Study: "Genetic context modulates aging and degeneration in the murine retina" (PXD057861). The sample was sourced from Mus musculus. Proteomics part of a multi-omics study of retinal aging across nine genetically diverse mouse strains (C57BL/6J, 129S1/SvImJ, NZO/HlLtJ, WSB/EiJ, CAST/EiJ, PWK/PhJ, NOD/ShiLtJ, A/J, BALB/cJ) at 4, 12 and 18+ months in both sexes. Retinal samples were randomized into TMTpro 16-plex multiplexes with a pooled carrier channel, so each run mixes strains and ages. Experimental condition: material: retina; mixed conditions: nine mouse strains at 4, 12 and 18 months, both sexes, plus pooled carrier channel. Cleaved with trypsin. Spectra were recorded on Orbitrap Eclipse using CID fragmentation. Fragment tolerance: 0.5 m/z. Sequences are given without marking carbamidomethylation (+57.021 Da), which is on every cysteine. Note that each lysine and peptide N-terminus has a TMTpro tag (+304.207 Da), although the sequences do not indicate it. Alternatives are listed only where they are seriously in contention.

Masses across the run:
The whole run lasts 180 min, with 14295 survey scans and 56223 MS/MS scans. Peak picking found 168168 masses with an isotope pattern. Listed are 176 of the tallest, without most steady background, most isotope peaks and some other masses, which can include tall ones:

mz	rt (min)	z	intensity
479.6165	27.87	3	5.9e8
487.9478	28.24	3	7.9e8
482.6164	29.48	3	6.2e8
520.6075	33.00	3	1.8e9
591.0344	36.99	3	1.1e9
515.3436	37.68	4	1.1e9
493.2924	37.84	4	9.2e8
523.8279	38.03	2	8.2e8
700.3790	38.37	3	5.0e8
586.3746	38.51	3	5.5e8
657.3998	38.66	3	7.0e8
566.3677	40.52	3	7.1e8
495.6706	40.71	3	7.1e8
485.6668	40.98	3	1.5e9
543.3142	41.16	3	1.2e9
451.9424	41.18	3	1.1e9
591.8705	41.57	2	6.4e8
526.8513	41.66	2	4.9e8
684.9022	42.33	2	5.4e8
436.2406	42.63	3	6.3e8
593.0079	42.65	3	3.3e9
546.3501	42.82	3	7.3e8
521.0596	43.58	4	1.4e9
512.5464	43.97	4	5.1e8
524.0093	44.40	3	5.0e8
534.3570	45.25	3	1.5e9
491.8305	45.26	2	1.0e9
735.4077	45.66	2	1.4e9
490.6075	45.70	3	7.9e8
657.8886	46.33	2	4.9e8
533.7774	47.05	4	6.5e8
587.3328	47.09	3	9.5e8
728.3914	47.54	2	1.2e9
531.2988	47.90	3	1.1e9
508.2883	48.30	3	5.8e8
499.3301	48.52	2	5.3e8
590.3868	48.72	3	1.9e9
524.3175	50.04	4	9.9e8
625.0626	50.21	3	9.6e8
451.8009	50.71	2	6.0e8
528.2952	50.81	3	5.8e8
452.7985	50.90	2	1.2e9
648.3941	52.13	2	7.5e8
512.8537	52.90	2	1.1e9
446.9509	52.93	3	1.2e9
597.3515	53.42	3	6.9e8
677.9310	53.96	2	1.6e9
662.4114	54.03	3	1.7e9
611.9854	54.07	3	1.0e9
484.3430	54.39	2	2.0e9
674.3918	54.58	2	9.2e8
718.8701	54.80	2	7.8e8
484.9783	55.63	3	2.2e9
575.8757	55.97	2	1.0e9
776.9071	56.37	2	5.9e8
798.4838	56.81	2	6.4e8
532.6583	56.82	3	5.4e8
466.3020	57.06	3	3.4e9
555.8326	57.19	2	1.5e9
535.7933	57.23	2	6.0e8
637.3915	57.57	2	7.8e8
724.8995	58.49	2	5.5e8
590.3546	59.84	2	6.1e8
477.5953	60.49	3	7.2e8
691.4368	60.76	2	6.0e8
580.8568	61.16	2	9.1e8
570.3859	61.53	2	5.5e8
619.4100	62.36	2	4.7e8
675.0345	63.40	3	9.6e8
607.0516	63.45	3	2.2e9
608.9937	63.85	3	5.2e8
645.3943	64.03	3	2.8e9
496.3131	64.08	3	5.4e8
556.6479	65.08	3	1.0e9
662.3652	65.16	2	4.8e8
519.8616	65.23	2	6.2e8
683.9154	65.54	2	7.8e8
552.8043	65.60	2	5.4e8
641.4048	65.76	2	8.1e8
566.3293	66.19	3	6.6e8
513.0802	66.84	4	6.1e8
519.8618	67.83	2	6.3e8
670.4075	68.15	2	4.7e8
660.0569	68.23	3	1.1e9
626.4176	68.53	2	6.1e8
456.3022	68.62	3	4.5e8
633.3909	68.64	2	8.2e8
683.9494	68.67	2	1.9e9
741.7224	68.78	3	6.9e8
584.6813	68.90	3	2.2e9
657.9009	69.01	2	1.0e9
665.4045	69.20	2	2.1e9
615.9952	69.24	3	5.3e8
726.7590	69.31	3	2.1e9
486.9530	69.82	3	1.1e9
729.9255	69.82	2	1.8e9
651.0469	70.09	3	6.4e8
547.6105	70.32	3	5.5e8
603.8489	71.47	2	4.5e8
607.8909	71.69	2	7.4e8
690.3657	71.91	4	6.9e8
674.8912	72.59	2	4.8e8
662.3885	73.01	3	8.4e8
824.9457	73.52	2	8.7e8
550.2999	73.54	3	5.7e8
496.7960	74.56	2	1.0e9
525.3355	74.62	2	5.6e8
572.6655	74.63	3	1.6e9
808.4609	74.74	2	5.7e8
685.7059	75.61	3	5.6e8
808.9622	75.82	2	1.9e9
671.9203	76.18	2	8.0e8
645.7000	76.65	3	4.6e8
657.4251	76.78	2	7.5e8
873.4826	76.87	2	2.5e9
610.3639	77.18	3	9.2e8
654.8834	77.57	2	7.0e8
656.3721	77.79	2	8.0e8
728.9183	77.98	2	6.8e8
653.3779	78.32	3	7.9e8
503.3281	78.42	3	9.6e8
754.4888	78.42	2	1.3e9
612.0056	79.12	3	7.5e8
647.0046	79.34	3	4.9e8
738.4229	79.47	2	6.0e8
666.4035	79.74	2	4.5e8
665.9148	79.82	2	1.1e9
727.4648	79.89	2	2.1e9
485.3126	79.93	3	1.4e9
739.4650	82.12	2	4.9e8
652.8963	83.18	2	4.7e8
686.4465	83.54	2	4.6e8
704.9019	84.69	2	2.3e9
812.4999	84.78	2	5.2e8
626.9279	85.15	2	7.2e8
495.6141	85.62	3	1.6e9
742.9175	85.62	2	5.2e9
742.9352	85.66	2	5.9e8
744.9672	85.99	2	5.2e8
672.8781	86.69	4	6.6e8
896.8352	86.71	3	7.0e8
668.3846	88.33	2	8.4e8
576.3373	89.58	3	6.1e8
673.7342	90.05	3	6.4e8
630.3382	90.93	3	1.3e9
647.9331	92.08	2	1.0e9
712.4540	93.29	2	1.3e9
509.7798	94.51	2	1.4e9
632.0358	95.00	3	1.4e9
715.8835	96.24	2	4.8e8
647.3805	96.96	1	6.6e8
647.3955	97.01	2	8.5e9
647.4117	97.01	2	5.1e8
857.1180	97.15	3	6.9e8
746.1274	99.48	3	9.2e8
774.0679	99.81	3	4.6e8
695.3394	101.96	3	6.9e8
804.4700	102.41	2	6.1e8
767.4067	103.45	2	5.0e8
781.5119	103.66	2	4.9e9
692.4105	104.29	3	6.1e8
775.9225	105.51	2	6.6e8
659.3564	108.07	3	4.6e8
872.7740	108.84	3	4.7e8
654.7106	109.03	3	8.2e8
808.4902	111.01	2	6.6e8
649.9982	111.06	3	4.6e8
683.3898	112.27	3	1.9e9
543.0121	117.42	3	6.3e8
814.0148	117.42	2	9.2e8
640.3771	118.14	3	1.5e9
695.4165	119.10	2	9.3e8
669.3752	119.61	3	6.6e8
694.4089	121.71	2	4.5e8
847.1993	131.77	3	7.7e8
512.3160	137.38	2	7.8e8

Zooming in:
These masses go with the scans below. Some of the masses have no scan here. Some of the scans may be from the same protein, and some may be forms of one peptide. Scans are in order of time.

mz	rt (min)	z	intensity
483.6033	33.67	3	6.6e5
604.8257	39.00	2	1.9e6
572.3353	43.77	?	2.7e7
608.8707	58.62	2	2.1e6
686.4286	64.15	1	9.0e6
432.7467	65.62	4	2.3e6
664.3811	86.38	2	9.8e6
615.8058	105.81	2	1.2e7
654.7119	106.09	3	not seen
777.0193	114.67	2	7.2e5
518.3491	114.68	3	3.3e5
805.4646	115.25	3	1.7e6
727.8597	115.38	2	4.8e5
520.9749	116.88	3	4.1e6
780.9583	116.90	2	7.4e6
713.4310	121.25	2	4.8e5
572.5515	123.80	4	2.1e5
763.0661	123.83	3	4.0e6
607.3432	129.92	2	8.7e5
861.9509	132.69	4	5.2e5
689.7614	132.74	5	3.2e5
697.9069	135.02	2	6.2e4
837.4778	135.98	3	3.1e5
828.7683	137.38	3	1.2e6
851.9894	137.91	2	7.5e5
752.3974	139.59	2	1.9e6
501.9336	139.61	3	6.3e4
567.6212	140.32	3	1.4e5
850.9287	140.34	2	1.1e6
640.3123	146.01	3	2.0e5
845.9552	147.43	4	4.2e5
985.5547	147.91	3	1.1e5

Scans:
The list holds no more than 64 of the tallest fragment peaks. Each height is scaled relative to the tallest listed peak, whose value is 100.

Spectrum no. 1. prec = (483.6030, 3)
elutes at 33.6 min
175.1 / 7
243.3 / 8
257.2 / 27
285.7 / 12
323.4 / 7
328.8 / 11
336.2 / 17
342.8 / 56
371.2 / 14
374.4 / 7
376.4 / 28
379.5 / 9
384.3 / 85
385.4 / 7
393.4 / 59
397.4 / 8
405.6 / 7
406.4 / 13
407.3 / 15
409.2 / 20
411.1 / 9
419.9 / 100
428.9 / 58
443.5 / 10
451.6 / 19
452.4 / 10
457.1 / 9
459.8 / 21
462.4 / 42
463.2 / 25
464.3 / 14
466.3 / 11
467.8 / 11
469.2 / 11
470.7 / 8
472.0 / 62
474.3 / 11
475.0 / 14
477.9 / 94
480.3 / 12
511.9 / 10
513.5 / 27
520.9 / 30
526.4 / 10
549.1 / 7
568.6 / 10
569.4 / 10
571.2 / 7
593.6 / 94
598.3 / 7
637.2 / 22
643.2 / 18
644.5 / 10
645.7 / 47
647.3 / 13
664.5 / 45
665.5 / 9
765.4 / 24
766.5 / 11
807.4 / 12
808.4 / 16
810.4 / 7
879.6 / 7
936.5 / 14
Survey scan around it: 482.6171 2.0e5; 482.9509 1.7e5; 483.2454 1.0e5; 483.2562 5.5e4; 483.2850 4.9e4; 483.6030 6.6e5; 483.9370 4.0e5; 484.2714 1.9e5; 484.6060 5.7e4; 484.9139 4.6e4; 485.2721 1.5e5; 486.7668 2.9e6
What each peak is: 175.1: y1 +R, 409.2: y3 +YA, 480.3: y4 +A, 664.5: y6 +AL, 765.4: y7 +T, 879.6: y8 +N, 936.5: y9 +G, 469.2: y9 2+, 376.4: b1 +A, 513.5: b2 +H, 285.7: b3 2+ +G, 342.8: b4 2+ +N, 393.4: b5 2+ +T, 428.9: b6 2+ +A, 520.9: b8 2+ +LA, 462.4: y4-H2O, 374.4: y7-H2O 2+, 384.3: b5-H2O 2+, 419.9: b6-H2O 2+, 593.6: y5 or b9-H2O 2+, 477.9: precursor-H2O 3+, 665.5: y6 M+1, 766.5: y7 M+1
Hits:
#1 AHGNTALAYAR | 0.99
From: Arf-GAP with GTPase, ANK repeat and PH domain-containing protein 1 (Agap1, Q8BXK8)

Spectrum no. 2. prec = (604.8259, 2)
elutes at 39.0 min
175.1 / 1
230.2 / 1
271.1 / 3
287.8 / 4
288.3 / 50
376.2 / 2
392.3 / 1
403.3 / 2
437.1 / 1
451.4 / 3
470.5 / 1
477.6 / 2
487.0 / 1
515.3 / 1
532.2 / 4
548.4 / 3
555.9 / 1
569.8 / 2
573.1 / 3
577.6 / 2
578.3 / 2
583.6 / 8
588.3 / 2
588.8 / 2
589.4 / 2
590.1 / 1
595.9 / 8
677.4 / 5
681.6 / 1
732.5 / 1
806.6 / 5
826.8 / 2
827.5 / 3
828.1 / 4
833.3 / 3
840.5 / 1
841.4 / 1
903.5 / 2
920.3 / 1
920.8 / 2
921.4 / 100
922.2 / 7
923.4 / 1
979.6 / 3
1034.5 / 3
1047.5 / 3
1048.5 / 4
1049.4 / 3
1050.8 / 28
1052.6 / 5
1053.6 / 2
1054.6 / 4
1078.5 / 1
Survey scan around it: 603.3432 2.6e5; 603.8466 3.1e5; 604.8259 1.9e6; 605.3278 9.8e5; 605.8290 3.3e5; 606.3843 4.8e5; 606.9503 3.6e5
What each peak is: 175.1: y1 +R, 288.3: y2 +L, 403.3: y3 +D, 532.2: y4 +E, 833.3: y7 +TAE, 548.4: b3 +ATA, 677.4: b4 +E, 921.4: b6 +ED, 1034.5: b7 +L, 271.1: y2-NH3, 595.9: precursor-H2O 2+, 922.2: b6 M+1
Hits:
#1 ATAEEDLR | 0.99
From: Arf-GAP with GTPase, ANK repeat and PH domain-containing protein 1 (Agap1, Q8BXK8)

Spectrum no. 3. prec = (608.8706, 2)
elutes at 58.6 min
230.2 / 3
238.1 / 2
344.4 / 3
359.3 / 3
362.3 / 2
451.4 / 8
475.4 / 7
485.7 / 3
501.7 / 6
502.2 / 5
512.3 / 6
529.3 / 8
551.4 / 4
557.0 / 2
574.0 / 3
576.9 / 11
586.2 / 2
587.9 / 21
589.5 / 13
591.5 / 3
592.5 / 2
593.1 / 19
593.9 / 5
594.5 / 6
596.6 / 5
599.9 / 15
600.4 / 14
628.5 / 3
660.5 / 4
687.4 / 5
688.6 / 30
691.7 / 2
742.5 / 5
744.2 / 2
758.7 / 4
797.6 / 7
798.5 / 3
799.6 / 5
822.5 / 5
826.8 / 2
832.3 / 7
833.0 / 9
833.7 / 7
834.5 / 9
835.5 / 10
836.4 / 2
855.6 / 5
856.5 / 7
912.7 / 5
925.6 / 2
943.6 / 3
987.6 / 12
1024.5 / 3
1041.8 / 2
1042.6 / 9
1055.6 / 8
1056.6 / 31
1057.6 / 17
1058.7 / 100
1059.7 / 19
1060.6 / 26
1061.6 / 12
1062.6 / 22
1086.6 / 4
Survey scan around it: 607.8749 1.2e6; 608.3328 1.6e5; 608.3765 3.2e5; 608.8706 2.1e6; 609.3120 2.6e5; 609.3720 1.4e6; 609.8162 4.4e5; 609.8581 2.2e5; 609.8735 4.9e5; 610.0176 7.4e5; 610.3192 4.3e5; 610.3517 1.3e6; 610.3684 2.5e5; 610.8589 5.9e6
What each peak is: 529.3: y5, 628.5: y6 +V, 742.5: y7 +N, 855.6: y8 +L, 362.3: b1 +G, 475.4: b2 +L, 589.5: b3 +N, 688.6: b4 +V, 856.5: b6 +PA, 943.6: b7 +S, 1042.6: b8 +V, 512.3: y5-NH3, 925.6: b7-H2O, 599.9: precursor-H2O 2+
Hits:
#1 GLNVPASVR | 0.99
From: Cytochrome b-c1 complex subunit Rieske, mitochondrial (Uqcrfs1, Q9CR68)

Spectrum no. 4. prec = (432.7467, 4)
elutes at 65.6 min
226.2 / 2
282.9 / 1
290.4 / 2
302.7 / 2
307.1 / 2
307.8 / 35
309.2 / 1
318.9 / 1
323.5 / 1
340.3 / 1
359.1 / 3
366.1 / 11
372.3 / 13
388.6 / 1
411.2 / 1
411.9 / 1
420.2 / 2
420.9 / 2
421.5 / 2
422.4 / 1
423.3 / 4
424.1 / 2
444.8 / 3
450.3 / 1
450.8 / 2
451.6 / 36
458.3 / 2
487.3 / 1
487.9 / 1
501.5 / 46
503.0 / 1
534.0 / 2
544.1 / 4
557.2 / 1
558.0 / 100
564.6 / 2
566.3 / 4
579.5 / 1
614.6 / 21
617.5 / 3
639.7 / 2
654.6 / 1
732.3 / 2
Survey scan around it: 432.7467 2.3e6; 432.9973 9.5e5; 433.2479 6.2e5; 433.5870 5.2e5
What each peak is: 451.6: y1 +K, 614.6: y2 +Y, 307.8: y2 2+, 444.8: b5 2+, 501.5: b6 2+ +I, 558.0: b7 2+ +L
Hits:
#1 EHMGEILYK | 0.90
From: V-type proton ATPase catalytic subunit A (Atp6v1a, P50516)

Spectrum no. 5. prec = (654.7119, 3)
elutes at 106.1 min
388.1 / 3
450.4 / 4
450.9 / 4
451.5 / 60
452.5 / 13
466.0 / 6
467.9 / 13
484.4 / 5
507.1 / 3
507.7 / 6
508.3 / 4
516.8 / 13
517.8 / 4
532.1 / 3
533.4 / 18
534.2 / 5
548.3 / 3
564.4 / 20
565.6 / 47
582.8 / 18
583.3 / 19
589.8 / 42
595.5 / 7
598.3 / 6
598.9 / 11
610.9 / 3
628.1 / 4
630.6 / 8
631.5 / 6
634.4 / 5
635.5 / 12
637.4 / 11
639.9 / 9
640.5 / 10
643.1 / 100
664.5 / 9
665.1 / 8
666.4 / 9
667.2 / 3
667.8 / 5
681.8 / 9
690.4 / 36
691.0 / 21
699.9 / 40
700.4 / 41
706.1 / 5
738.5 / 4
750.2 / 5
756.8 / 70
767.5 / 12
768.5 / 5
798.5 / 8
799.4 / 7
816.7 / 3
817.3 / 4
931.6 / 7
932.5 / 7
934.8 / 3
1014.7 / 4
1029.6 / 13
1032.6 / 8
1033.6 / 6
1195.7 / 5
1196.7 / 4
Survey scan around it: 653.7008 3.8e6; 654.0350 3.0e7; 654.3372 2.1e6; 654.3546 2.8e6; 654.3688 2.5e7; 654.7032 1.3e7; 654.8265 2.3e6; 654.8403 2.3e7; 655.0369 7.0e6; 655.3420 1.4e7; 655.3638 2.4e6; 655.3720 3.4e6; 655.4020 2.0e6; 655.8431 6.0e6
What each peak is: 451.5: y1 +K, 565.6: y2 +N, 666.4: y3 +T, 767.5: y4 +T, 466.0: y5 2+ +Y, 630.6: b3 +LIV, 816.7: b4 +W, 931.6: b5 +D, 1032.6: b6 +T, 1195.7: b7 +Y, 699.9: b9 2+ +TT, 756.8: b10 2+ +N, 639.9: b8-H2O 2+, 690.4: b9-H2O 2+, 452.5: y1 M+1, 768.5: y4 M+1, 1033.6: b6 M+1, 1196.7: b7 M+1
Hits:
#1 LIVWDTYTTNK | 0.99
From: Guanine nucleotide-binding protein G(I)/G(S)/G(T) subunit beta-3 (Gnb3, Q61011)

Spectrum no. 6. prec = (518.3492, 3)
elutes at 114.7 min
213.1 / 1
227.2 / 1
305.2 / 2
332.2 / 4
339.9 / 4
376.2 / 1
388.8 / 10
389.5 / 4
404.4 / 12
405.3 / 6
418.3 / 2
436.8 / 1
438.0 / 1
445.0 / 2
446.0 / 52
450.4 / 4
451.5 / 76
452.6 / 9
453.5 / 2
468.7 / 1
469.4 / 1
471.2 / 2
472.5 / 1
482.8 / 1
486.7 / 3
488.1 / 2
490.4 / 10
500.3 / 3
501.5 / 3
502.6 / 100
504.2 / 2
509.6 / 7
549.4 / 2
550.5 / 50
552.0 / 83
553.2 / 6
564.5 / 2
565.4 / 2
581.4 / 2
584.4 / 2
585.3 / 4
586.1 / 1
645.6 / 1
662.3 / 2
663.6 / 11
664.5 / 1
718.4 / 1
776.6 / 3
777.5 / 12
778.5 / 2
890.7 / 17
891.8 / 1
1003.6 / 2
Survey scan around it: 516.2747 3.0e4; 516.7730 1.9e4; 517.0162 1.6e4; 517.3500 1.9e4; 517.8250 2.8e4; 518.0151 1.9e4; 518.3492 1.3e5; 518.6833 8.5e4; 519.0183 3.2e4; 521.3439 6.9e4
What each peak is: 451.5: y1 +K, 550.5: y2 +V, 663.6: y3 +L, 776.6: y4 +L, 388.8: y4 2+, 418.3: b1 +L, 339.9: b3 2+ +YP, 777.5: b4 +V, 890.7: b5 +L, 446.0: b5 2+, 502.6: b6 2+ +L, 552.0: b7 2+ +V, 452.6: y1 M+1, 664.5: y3 M+1, 778.5: b4 M+1, 891.8: b5 M+1
Hits:
#1 LYPVLLVK | 0.99
From: Large ribosomal subunit protein mL55 (Mrpl55, Q9CZ83)

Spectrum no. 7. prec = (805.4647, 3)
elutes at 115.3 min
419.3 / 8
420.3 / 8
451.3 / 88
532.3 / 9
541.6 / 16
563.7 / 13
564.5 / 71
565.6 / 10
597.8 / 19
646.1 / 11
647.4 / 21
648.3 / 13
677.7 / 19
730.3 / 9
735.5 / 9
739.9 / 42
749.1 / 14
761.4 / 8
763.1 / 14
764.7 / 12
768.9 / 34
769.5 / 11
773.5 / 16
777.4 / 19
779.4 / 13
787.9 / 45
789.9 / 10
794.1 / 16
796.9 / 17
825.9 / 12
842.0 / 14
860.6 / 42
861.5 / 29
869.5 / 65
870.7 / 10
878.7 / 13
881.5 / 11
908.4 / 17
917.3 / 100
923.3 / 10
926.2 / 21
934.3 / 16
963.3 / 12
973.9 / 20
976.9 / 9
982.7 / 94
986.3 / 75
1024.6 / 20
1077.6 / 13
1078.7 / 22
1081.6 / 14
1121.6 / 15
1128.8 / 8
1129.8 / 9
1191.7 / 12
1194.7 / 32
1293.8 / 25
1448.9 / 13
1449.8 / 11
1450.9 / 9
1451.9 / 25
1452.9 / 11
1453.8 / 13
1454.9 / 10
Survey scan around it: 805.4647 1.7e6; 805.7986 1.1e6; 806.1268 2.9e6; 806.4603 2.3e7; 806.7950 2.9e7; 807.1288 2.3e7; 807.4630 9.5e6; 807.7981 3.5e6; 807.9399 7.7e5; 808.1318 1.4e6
What each peak is: 451.3: y1 +K, 564.5: y2 +I, 677.7: y3 +L, 764.7: y4 +S, 878.7: y5 +N, 1121.6: y7 +NE, 777.4: y11 2+, 1024.6: b7, 1081.6: b8 +G, 541.6: b8 2+, 1194.7: b9 +I, 1293.8: b10 +V, 647.4: b10 2+, 768.9: b12 2+ +NE, 825.9: b13 2+ +N, 869.5: b14 2+ +S, 926.2: b15 2+ +L, 982.7: b16 2+ +I, 532.3: b8-H2O 2+, 917.3: b15-H2O 2+, 860.6: b14-H2O 2+ or y5-H2O, 565.6: y2 M+1
Hits:
#1 ITGGDIYGIVNENSLIK | 0.99
From: V-type proton ATPase catalytic subunit A (Atp6v1a, P50516)

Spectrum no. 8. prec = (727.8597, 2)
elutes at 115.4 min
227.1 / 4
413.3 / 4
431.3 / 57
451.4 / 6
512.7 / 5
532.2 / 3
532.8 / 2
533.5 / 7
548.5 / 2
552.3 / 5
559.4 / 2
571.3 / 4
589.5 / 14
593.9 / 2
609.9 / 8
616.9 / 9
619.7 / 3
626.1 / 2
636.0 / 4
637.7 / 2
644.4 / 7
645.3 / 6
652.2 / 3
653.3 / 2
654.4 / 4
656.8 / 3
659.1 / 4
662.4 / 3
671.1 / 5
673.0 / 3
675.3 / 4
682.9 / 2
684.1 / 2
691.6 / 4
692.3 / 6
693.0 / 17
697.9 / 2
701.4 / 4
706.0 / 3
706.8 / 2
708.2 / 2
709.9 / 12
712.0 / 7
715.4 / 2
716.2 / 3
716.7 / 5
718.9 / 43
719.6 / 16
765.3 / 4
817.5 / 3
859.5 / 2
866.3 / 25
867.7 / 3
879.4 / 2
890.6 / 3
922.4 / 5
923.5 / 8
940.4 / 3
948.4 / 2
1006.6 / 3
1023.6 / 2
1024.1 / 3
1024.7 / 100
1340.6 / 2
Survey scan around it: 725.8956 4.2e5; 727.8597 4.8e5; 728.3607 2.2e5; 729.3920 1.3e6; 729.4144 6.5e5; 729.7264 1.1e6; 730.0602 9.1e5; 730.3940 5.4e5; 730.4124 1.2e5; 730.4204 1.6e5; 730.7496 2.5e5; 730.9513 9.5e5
What each peak is: 431.3: y4, 532.2: y5 +T, 589.5: y6 +G, 922.4: y8 +WF, 533.5: b2 +DI, 719.6: b3 +W, 866.3: b4 +F, 923.5: b5 +G, 1024.7: b6 +T, 413.3: y4-H2O, 571.3: y6-H2O, 701.4: b3-H2O, 1006.6: b6-H2O, 691.6: a3, 718.9: precursor-H2O 2+
Hits:
#1 DIWFGTPEGE | 0.99
From: Malate dehydrogenase, cytoplasmic (Mdh1, P14152)

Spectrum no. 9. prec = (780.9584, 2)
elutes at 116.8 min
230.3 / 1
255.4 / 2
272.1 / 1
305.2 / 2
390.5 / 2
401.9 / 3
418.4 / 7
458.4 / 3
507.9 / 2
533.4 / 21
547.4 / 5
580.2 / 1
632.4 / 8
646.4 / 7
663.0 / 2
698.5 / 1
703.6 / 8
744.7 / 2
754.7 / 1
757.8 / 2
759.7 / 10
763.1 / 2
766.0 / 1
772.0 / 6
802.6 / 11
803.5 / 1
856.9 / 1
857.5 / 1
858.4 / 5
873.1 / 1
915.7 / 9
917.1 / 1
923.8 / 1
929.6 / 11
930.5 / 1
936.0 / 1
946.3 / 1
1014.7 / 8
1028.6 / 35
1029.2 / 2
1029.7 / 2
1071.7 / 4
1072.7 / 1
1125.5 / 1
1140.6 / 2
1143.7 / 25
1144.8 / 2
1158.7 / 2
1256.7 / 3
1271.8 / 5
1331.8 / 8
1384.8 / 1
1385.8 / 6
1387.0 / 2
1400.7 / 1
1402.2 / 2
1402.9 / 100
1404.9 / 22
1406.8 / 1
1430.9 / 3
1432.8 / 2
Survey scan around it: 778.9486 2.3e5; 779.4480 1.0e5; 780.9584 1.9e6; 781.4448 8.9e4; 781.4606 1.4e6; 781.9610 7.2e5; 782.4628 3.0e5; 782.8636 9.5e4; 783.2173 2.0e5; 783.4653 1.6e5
What each peak is: 547.4: y5, 646.4: y6 +V, 759.7: y7 +L, 858.4: y8 +V, 929.6: y9 +A, 1028.6: y10 +V, 1143.7: y11 +D, 418.4: b1 +L, 533.4: b2 +D, 632.4: b3 +V, 703.6: b4 +A, 802.6: b5 +V, 915.7: b6 +L, 1014.7: b7 +V, 1071.7: b8 +G, 1158.7: b9 +S, 1271.8: b10-H2O, 390.5: a1, 772.0: precursor-H2O 2+, 803.5: b5 M+1, 930.5: y9 M+1, 1072.7: b8 M+1, 1144.8: y11 M+1
Hits:
#1 LDVAVLVGSMPR | 0.99
From: Malate dehydrogenase, cytoplasmic (Mdh1, P14152)

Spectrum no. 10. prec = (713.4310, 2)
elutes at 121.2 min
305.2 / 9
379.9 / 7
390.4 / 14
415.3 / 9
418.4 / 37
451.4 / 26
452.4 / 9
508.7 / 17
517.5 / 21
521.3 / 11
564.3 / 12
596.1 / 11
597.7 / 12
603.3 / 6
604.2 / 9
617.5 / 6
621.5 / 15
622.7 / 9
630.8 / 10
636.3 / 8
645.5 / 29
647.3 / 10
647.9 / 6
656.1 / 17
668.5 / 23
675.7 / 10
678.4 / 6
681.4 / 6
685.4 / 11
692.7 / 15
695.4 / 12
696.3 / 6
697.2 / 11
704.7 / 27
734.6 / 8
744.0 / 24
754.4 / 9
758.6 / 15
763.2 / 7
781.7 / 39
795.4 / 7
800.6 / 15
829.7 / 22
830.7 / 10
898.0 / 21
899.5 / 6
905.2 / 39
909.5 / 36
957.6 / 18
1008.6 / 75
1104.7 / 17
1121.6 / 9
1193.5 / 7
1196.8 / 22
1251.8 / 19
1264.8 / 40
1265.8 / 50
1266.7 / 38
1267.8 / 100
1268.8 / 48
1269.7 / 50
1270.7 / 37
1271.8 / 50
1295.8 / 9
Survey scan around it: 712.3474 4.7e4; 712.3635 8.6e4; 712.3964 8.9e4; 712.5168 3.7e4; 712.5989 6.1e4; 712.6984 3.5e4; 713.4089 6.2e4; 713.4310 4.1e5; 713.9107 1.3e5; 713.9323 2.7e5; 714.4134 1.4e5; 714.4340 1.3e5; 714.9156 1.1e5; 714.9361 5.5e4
What each peak is: 668.5: y5, 781.7: y6 +I, 909.5: y7 +Q, 1008.6: y8 +V, 418.4: b1 +L, 517.5: b2 +V, 645.5: b3 +Q, 758.6: b4 +I, 829.7: b5 +A, 957.6: b6 +Q, 1104.7: b7 +F, 1251.8: b8 +F, 305.2: y2-NH3, 390.4: a1, 617.5: a3, 704.7: precursor-H2O 2+, 830.7: b5 M+1
Hits:
#1 LVQIAQFFR | 0.99
From: Cytosolic endo-beta-N-acetylglucosaminidase (Engase, Q8BX80)

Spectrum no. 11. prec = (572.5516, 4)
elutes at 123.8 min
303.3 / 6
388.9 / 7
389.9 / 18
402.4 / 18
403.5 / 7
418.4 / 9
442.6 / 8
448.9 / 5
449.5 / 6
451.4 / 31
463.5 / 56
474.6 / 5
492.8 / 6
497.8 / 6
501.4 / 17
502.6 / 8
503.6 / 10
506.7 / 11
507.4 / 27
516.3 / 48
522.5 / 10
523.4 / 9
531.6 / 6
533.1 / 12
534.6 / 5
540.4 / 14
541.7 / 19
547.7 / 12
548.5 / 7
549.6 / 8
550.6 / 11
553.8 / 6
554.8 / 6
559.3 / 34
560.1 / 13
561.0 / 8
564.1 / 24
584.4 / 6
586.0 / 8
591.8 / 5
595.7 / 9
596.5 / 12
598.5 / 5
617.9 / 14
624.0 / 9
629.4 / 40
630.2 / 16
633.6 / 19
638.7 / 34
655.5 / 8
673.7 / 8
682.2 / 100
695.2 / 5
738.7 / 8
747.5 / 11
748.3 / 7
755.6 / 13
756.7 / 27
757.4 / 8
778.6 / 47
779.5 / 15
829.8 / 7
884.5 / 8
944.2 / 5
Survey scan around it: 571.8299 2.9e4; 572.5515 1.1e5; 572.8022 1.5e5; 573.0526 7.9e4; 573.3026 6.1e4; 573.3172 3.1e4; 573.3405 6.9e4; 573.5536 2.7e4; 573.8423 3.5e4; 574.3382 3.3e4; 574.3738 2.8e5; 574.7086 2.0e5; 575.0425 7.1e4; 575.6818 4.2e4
What each peak is: 303.3: y2 +QR, 402.4: y3 +V, 501.4: y4 +V, 629.4: y5 +Q, 388.9: y6 2+ +F, 559.3: y9 2+ +LNN, 638.7: y11 2+ +SA, 682.2: y12 2+ +S, 755.6: y13 2+ +F, 418.4: b1 +L, 778.6: b4 +MND, 463.5: b5 2+ +F, 586.0: b8 2+ +SSA, 756.7: b11 2+ +LNN, 633.6: b9-H2O 2+, 403.5: y3 M+1, 630.2: y5 M+1, 779.5: b4 M+1
Hits:
#1 LMNDFSSALNNFQVVQR | 0.99
From: Syntaxin-12 (Stx12, Q9ER00)

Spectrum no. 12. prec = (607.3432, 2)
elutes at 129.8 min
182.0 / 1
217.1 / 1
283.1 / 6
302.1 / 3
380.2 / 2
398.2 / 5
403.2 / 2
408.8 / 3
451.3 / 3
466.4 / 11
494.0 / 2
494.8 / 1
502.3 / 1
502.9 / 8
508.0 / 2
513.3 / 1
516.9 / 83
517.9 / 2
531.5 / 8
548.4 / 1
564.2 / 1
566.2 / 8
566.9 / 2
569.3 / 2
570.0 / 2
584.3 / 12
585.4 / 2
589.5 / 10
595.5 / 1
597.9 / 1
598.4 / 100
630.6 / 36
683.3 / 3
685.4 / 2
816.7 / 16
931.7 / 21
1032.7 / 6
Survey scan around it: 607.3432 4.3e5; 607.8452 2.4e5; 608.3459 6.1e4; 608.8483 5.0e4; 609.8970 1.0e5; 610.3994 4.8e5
Compared with scan 5, the neutral mass is about 748.44 Da lighter. Recurring here: that scan's b3, b4, b5 and b6.
What each peak is: 283.1: y2 +TY, 398.2: y3 +D, 584.3: y4 +W, 683.3: y5 +V, 531.5: b2 +LI, 630.6: b3 +V, 816.7: b4 +W, 931.7: b5 +D, 1032.7: b6 +T, 380.2: y3-H2O, 566.2: y4-H2O, 598.4: precursor-H2O 2+, 585.4: y4 M+1
Hits:
#1 LIVWDTY | 0.99
From: Guanine nucleotide-binding protein G(I)/G(S)/G(T) subunit beta-3 (Gnb3, Q61011)

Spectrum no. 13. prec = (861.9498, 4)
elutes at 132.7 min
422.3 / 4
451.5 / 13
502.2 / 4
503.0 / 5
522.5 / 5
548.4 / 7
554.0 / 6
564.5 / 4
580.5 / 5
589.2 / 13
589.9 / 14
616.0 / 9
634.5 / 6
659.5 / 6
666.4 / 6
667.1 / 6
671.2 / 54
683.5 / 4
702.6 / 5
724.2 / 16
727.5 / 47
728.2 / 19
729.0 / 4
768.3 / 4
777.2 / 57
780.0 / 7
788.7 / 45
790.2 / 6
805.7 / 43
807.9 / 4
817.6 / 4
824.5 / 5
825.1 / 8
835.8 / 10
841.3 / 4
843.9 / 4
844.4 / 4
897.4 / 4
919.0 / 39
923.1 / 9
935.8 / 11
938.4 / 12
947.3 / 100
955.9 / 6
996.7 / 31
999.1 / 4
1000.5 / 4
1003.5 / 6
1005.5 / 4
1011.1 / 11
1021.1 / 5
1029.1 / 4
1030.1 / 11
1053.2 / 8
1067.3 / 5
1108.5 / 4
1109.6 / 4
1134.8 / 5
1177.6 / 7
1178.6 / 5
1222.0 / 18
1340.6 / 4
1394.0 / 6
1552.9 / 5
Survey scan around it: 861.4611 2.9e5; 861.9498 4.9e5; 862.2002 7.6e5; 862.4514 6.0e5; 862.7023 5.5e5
What each peak is: 451.5: y1 +K, 522.5: y2 +A, 659.5: y3 +H, 422.3: y5 2+ +AI, 1003.5: y6 +C, 616.0: y8 2+ +NL, 666.4: y9 2+ +T, 724.2: y10 2+ +D, 788.7: y11 2+ +E, 919.0: y13 2+ +LF, 947.3: y14 2+ +G, 996.7: y15 2+ +V, 1053.2: y16 2+ +L, 1134.8: y17 2+ +Y, 817.6: b5, 1177.6: b8 +CEA, 1340.6: b9 +Y, 727.5: b10 2+ +L, 1552.9: b11 +V, 805.7: b12 2+ +G, 935.8: b14 2+ +LF, 1222.0: b19 2+, 589.2: a3 or b8 2+, 938.4: y14-H2O 2+ or y14-NH3 2+, 1178.6: b8 M+1
Hits:
#1 ALQEACEAYLVGLFEDTNLCAIHAK | 0.99
From: Histone H3.1 (H3c1, P68433)

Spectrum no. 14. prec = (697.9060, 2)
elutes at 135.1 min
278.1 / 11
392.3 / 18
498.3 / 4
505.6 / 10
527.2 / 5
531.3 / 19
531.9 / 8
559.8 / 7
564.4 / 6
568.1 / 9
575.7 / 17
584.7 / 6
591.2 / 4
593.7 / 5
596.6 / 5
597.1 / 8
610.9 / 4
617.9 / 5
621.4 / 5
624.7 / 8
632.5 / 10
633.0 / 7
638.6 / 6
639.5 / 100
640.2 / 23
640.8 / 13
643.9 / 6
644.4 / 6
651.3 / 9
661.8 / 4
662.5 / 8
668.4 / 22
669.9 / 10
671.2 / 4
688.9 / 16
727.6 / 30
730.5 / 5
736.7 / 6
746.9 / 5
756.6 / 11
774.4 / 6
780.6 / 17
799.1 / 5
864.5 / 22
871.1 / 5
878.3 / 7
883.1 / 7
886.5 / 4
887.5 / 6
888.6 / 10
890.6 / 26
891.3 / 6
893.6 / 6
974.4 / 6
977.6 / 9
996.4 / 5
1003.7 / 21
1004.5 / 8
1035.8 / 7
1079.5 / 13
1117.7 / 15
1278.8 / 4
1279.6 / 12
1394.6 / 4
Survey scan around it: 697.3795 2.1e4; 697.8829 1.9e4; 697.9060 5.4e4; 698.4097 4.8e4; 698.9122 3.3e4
What each peak is: 278.1: y2 +CV, 392.3: y3 +N, 668.4: y5 +YL, 864.5: y7 +PV, 977.6: y8 +L, 531.3: b2 +LL, 727.6: b4 +PV, 890.6: b5 +Y, 1003.7: b6 +L, 1117.7: b7 +N, 651.3: y5-NH3, 688.9: precursor-H2O 2+, 1004.5: b6 M+1
Hits:
#1 LLPVYLNCV | 0.99
From: SEC24 homolog C, COPII coat complex component (Sec24c, G3X972)

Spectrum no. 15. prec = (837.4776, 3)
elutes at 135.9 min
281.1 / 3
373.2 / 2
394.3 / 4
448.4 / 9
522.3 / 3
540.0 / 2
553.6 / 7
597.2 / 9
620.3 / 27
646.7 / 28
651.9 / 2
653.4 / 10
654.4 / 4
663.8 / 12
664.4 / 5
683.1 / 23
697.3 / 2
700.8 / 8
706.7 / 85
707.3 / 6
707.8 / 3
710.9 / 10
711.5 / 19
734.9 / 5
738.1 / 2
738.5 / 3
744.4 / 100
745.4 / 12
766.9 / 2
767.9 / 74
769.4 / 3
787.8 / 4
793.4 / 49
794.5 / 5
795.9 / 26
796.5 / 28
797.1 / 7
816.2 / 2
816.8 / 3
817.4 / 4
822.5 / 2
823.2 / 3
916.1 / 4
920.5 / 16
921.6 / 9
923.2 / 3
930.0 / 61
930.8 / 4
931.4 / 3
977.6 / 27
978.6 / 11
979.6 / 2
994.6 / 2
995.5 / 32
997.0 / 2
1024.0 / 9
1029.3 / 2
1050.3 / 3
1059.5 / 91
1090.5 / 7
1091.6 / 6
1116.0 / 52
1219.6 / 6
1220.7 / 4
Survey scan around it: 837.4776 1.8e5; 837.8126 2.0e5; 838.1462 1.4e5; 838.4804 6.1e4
What each peak is: 281.1: y2 +FD, 394.3: y3 +I, 522.3: y5 +GA, 653.4: y6 +M, 920.5: y9 +PGI, 977.6: y10 +G, 1090.5: y11 +L, 1219.6: y12 +E, 448.4: b3 2+ +TGK, 553.6: b5 2+ +PL, 597.2: b6 2+ +S, 646.7: b7 2+ +V, 710.9: b8 2+ +E, 767.9: b9 2+ +L, 796.5: b10 2+ +G, 930.0: b13 2+ +PGI, 995.5: b14 2+ +M, 1024.0: b15 2+ +G, 1059.5: b16 2+ +A, 1116.0: b17 2+ +I, 654.4: y6 M+1, 921.6: y9 M+1, 978.6: y10 M+1, 1220.7: y12 M+1
Hits:
#1 TGKPLSVELGPGIMGAIFD | 0.99
From: V-type proton ATPase catalytic subunit A (Atp6v1a, P50516)

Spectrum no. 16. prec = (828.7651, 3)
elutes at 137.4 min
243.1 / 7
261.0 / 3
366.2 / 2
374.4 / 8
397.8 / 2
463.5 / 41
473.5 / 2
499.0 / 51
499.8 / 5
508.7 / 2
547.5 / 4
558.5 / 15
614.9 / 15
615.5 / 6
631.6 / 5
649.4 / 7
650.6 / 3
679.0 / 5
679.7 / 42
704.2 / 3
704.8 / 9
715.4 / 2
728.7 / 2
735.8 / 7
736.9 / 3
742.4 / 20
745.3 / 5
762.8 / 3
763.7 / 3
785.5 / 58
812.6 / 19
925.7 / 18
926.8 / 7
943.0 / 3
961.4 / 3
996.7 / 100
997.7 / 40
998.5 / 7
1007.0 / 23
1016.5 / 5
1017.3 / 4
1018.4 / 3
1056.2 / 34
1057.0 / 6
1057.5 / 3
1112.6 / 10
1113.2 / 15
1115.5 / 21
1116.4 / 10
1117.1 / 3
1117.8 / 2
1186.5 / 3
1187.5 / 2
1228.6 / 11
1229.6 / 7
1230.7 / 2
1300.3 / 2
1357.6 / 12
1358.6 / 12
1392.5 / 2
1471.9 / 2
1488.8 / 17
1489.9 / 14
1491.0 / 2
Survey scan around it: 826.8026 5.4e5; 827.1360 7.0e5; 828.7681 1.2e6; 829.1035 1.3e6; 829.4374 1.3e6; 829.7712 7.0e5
What each peak is: 374.4: y3 +LEL, 473.5: y4 +V, 1488.8: y14, 649.4: b4, 812.6: b5 +Y, 925.7: b6 +I, 463.5: b6 2+, 996.7: b7 +A, 499.0: b7 2+, 1007.0: b17 2+, 1056.2: b18 2+ +V, 1112.6: b19 2+ +L, 615.5: b10-H2O 2+, 926.8: b6 M+1, 997.7: b7 M+1, 1489.9: y14 M+1
Hits:
#1 GSVTYIAPPGNYDASDVVLEL | 0.90
From: V-type proton ATPase catalytic subunit A (Atp6v1a, P50516)

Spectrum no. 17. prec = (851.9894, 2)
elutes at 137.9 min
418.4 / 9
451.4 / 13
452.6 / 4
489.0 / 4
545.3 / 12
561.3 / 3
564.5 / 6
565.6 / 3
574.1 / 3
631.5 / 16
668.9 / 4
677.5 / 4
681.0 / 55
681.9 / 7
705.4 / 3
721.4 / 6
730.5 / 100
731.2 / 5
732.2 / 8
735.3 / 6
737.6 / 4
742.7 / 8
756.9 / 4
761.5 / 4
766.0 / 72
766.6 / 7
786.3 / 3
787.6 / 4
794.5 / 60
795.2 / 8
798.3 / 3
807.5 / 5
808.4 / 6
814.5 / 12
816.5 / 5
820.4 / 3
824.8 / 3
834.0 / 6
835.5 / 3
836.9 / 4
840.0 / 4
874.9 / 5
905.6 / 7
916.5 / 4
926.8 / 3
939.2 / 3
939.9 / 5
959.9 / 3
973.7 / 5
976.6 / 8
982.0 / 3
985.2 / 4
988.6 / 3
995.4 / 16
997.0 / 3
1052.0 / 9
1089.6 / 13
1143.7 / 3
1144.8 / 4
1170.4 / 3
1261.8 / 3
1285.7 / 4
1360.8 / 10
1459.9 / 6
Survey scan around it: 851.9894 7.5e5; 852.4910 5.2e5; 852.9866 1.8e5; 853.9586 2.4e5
What each peak is: 1285.7: y13, 418.4: b1 +I, 905.6: b5, 976.6: b6 +A, 1089.6: b7 +I, 1261.8: b9 +GD, 1360.8: b10 +V, 1459.9: b11 +V
Hits:
#1 IPNIYAIGDVVAGP | 0.90
From: Dihydrolipoyl dehydrogenase, mitochondrial (Dld, O08749)

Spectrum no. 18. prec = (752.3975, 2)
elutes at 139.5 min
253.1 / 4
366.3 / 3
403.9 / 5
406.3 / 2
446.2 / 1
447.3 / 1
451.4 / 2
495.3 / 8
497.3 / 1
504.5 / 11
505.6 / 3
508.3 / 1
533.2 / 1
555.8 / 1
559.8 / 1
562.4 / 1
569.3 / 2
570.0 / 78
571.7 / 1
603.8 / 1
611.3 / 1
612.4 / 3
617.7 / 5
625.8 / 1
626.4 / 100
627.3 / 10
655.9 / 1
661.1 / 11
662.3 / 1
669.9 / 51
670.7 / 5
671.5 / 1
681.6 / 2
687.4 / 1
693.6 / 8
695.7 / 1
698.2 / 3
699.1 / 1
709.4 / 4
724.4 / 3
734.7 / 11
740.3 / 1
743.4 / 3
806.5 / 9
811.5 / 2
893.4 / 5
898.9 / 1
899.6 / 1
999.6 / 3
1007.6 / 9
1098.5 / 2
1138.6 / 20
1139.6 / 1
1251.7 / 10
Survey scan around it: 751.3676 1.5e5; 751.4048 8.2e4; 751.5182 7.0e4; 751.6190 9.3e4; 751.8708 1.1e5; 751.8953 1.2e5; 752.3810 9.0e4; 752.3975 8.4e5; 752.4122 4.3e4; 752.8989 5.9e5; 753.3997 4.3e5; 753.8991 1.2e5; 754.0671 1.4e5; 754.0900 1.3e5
What each peak is: 253.1: y2 +SF, 366.3: y3 +I, 698.2: y6 +SNM, 811.5: y7 +L, 999.6: y9 +GM, 693.6: b4, 806.5: b5 +L, 893.4: b6 +S, 1007.6: b7 +N, 1138.6: b8 +M, 1251.7: b9 +I, 743.4: precursor-H2O 2+, 699.1: y6 M+1, 1139.6: b8 M+1
Hits:
#1 TVGMLSNMISF | 0.99
From: V-type proton ATPase catalytic subunit A (Atp6v1a, P50516)

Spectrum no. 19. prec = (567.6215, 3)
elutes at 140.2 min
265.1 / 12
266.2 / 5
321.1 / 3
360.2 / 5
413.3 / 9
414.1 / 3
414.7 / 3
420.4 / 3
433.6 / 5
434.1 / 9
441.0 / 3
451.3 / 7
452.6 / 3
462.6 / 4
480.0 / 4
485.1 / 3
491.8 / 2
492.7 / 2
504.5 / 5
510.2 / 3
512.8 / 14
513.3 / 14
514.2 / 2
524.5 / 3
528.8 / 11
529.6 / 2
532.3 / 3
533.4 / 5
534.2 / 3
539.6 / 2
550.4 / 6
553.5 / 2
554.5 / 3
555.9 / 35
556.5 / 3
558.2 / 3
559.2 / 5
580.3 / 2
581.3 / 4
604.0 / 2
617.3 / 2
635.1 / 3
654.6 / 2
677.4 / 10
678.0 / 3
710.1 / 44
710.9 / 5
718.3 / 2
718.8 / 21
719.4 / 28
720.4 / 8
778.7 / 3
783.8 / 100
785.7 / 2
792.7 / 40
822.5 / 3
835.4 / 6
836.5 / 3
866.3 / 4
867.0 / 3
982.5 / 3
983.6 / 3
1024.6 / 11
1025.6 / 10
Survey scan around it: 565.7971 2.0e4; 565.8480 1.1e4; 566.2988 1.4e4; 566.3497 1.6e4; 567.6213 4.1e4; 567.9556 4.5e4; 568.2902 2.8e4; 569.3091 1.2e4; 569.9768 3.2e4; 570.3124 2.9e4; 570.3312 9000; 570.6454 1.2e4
Relative to scan 8, the neutral mass is about 246.14 Da heavier. Shared peaks include that scan's b2, b3 and b6. Moved by the same mass: that scan's y4 to 677.4 (y6 here), y6 to 835.4 (y8 here).
What each peak is: 265.1: y2 +FV, 451.3: y4 +GE, 580.3: y5 +E, 677.4: y6 +P, 835.4: y8 +GT, 982.5: y9 +F, 420.4: b1 +D, 533.4: b2 +I, 719.4: b3 +W, 1024.6: b6 +FGT, 512.8: b6 2+, 718.8: b10 2+, 792.7: b11 2+ +F, 710.1: b10-H2O 2+, 783.8: b11-H2O 2+, 720.4: b3 M+1, 836.5: y8 M+1
Hits:
#1 DIWFGTPEGEFV | 0.90
From: Malate dehydrogenase, cytoplasmic (Mdh1, P14152)

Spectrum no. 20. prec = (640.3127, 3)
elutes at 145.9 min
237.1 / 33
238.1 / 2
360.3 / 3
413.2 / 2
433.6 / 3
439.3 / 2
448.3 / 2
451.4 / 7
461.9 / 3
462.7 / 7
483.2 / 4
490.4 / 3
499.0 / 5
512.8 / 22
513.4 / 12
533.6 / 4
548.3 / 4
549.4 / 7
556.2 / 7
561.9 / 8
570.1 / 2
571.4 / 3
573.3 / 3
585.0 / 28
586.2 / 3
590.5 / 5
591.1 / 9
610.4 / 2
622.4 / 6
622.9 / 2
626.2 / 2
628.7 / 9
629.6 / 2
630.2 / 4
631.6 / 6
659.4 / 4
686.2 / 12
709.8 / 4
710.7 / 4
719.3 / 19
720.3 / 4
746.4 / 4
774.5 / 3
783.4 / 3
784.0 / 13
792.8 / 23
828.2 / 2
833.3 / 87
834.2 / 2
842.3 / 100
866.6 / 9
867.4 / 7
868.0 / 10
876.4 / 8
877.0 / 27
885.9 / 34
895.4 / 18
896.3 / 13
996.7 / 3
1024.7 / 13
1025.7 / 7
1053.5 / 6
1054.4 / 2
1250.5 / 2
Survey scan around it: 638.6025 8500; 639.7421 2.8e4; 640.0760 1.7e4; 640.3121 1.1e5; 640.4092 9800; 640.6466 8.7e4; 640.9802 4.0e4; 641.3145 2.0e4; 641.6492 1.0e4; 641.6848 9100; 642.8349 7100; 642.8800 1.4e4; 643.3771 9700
Compared with scan 19, this peptide measures about 218.07 Da heavier. Shared peaks include that scan's b3, b6, b6 2+ and b11 2+. Moved by the same mass: scan 19's y2 to 483.2 (y4 here), y6 to 895.4 (y8 here), y8 to 1053.5 (y10 here).
What each peak is: 237.1: y2 +SM, 483.2: y4 +FV, 895.4: y8, 1053.5: y10 +GT, 719.3: b3 +DIW, 866.6: b4 +F, 1024.7: b6 +GT, 512.8: b6 2+, 792.8: b11 2+, 842.3: b12 2+ +V, 885.9: b13 2+ +S, 833.3: b12-H2O 2+, 720.3: b3 M+1, 896.3: y8 M+1, 1025.7: b6 M+1, 1054.4: y10 M+1
Hits:
#1 DIWFGTPEGEFVSM | 0.99
From: Malate dehydrogenase, cytoplasmic (Mdh1, P14152)

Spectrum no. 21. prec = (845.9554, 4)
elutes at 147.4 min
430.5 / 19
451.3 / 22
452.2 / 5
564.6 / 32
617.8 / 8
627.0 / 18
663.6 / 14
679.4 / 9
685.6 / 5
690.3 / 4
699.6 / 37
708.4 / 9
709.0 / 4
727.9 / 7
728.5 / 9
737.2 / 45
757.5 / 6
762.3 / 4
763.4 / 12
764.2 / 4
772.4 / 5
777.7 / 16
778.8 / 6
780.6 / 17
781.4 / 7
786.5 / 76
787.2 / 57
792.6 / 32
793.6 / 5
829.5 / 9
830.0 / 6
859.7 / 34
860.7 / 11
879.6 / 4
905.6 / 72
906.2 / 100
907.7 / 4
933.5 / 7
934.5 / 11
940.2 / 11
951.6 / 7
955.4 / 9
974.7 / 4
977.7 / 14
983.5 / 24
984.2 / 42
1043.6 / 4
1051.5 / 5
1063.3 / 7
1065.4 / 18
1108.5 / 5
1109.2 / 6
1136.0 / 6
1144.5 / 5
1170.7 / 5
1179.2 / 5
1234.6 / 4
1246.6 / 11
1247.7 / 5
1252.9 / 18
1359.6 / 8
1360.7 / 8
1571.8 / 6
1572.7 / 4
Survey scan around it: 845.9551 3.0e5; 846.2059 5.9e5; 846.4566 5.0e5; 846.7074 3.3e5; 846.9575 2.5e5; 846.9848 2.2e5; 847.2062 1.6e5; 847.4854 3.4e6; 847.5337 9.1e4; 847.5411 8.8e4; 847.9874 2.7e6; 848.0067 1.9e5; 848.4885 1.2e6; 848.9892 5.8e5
What each peak is: 451.3: y1 +K, 564.6: y2 +I, 663.6: y3 +V, 859.7: y5 +PV, 430.5: y5 2+, 685.6: y9 2+, 905.6: y13 2+, 955.4: y14 2+ +V, 983.5: y15 2+ +G, 1065.4: y16 2+ +Y, 679.4: b4, 792.6: b5 +I, 879.6: b6 +S, 1051.5: b8 +DG, 627.0: b10 2+ +NS, 737.2: b12 2+ +YG, 1571.8: b13 +V, 786.5: b13 2+, 1063.3: b18 2+, 1359.6: b23 2+, 974.7: y15-H2O 2+, 1234.6: b10-H2O, 777.7: b13-H2O 2+, 1179.2: b20-H2O 2+, 1252.9: b10 or b21-H2O 2+, 452.2: y1 M+1, 793.6: b5 M+1, 860.7: y5 M+1, 1572.7: b13 M+1
Hits:
#1 SMGVISDGNSYGVPDDLLYSFPVVIK | 0.99
From: Malate dehydrogenase, cytoplasmic (Mdh1, P14152)

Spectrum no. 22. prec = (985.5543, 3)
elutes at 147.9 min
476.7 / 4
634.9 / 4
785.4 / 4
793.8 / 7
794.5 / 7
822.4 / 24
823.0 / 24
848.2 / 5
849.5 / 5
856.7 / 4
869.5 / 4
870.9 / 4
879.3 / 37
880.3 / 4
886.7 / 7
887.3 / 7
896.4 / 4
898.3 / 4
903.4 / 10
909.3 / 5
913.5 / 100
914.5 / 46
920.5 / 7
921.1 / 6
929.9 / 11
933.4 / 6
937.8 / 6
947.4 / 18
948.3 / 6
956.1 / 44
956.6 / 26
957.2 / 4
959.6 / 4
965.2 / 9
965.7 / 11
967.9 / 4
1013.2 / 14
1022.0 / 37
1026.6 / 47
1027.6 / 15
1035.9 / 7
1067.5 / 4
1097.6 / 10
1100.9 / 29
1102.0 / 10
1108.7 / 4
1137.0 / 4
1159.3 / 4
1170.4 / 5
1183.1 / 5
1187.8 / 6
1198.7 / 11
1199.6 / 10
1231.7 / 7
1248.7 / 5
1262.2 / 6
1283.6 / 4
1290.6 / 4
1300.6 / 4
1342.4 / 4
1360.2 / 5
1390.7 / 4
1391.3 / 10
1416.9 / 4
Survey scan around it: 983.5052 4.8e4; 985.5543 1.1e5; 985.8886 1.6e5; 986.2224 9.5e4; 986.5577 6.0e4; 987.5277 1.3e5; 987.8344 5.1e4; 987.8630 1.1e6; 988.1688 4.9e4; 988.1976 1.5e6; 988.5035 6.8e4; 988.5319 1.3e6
What each peak is: 913.5: y8, 1026.6: y9 +L, 1097.6: y10 +A, 1198.7: y11 +T, 886.7: b5, 1100.9: b7 +TL, 1187.8: b8 +S, 822.4: b13 2+, 879.3: b14 2+ +L, 929.9: b15 2+ +T, 965.2: b16 2+ +A, 1022.0: b17 2+ +L, 1248.7: b21 2+, 956.1: b16-H2O 2+, 914.5: y8 M+1, 1027.6: y9 M+1, 1102.0: b7 M+1, 1199.6: y11 M+1
Hits:
#1 LLNLQTLSLDGNGLTALPDELGNLR | 0.90
From: PH domain leucine-rich repeat-containing protein phosphatase 2 (Phlpp2, Q8BXA7)

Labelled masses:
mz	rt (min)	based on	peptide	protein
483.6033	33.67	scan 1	AHGNTALAYAR	Agap1
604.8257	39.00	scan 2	ATAEEDLR	Agap1
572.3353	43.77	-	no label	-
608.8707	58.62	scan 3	GLNVPASVR	Uqcrfs1
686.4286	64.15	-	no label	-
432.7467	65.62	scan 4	EHMGEILYK	Atp6v1a
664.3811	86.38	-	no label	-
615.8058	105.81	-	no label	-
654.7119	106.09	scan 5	LIVWDTYTTNK	Gnb3
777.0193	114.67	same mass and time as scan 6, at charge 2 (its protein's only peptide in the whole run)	LYPVLLVK	Mrpl55 (rests on one peptide)
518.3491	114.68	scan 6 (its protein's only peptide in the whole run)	LYPVLLVK	Mrpl55 (rests on one peptide)
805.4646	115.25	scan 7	ITGGDIYGIVNENSLIK	Atp6v1a
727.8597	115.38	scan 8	DIWFGTPEGE	Mdh1
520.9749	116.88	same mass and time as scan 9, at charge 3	LDVAVLVGSMPR	Mdh1
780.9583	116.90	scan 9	LDVAVLVGSMPR	Mdh1
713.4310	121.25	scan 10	LVQIAQFFR	Engase
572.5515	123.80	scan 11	LMNDFSSALNNFQVVQR	Stx12
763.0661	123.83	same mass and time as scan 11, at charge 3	LMNDFSSALNNFQVVQR	Stx12
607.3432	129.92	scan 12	LIVWDTY	Gnb3
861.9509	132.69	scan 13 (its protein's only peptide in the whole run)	ALQEACEAYLVGLFEDTNLCAIHAK	H3c1 (rests on one peptide)
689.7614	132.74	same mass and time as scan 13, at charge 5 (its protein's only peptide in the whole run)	ALQEACEAYLVGLFEDTNLCAIHAK	H3c1 (rests on one peptide)
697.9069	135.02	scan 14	LLPVYLNCV	Sec24c
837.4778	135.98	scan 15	TGKPLSVELGPGIMGAIFD	Atp6v1a
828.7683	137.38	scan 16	GSVTYIAPPGNYDASDVVLEL	Atp6v1a
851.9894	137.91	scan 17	IPNIYAIGDVVAGP	Dld
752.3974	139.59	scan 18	TVGMLSNMISF	Atp6v1a
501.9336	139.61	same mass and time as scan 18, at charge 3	TVGMLSNMISF	Atp6v1a
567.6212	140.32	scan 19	DIWFGTPEGEFV	Mdh1
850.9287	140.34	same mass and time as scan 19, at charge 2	DIWFGTPEGEFV	Mdh1
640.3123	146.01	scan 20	DIWFGTPEGEFVSM	Mdh1
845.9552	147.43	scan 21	SMGVISDGNSYGVPDDLLYSFPVVIK	Mdh1
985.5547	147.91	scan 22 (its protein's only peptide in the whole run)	LLNLQTLSLDGNGLTALPDELGNLR	Phlpp2 (rests on one peptide)

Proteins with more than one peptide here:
- Scans 1 and 2: 2 peptides of Arf-GAP with GTPase, ANK repeat and PH domain-containing protein 1 (Agap1, Q8BXK8). These scans cover residues 739-746 and 800-810 of its 857 residues.
- Scans 4, 7, 15, 16 and 18: 5 peptides of V-type proton ATPase catalytic subunit A (Atp6v1a, P50516). These scans cover residues 82-100, 147-163, 174-194, 537-547 and 572-580 of its 617 residues.
- Scans 5 and 12: 2 peptides of Guanine nucleotide-binding protein G(I)/G(S)/G(T) subunit beta-3 (Gnb3, Q61011). These scans cover residues 79-89 of its 340 residues.
- Scans 8, 9, 19, 20 and 21: 5 peptides of Malate dehydrogenase, cytoplasmic (Mdh1, P14152). These scans cover residues 81-92 and 256-293 of its 334 residues.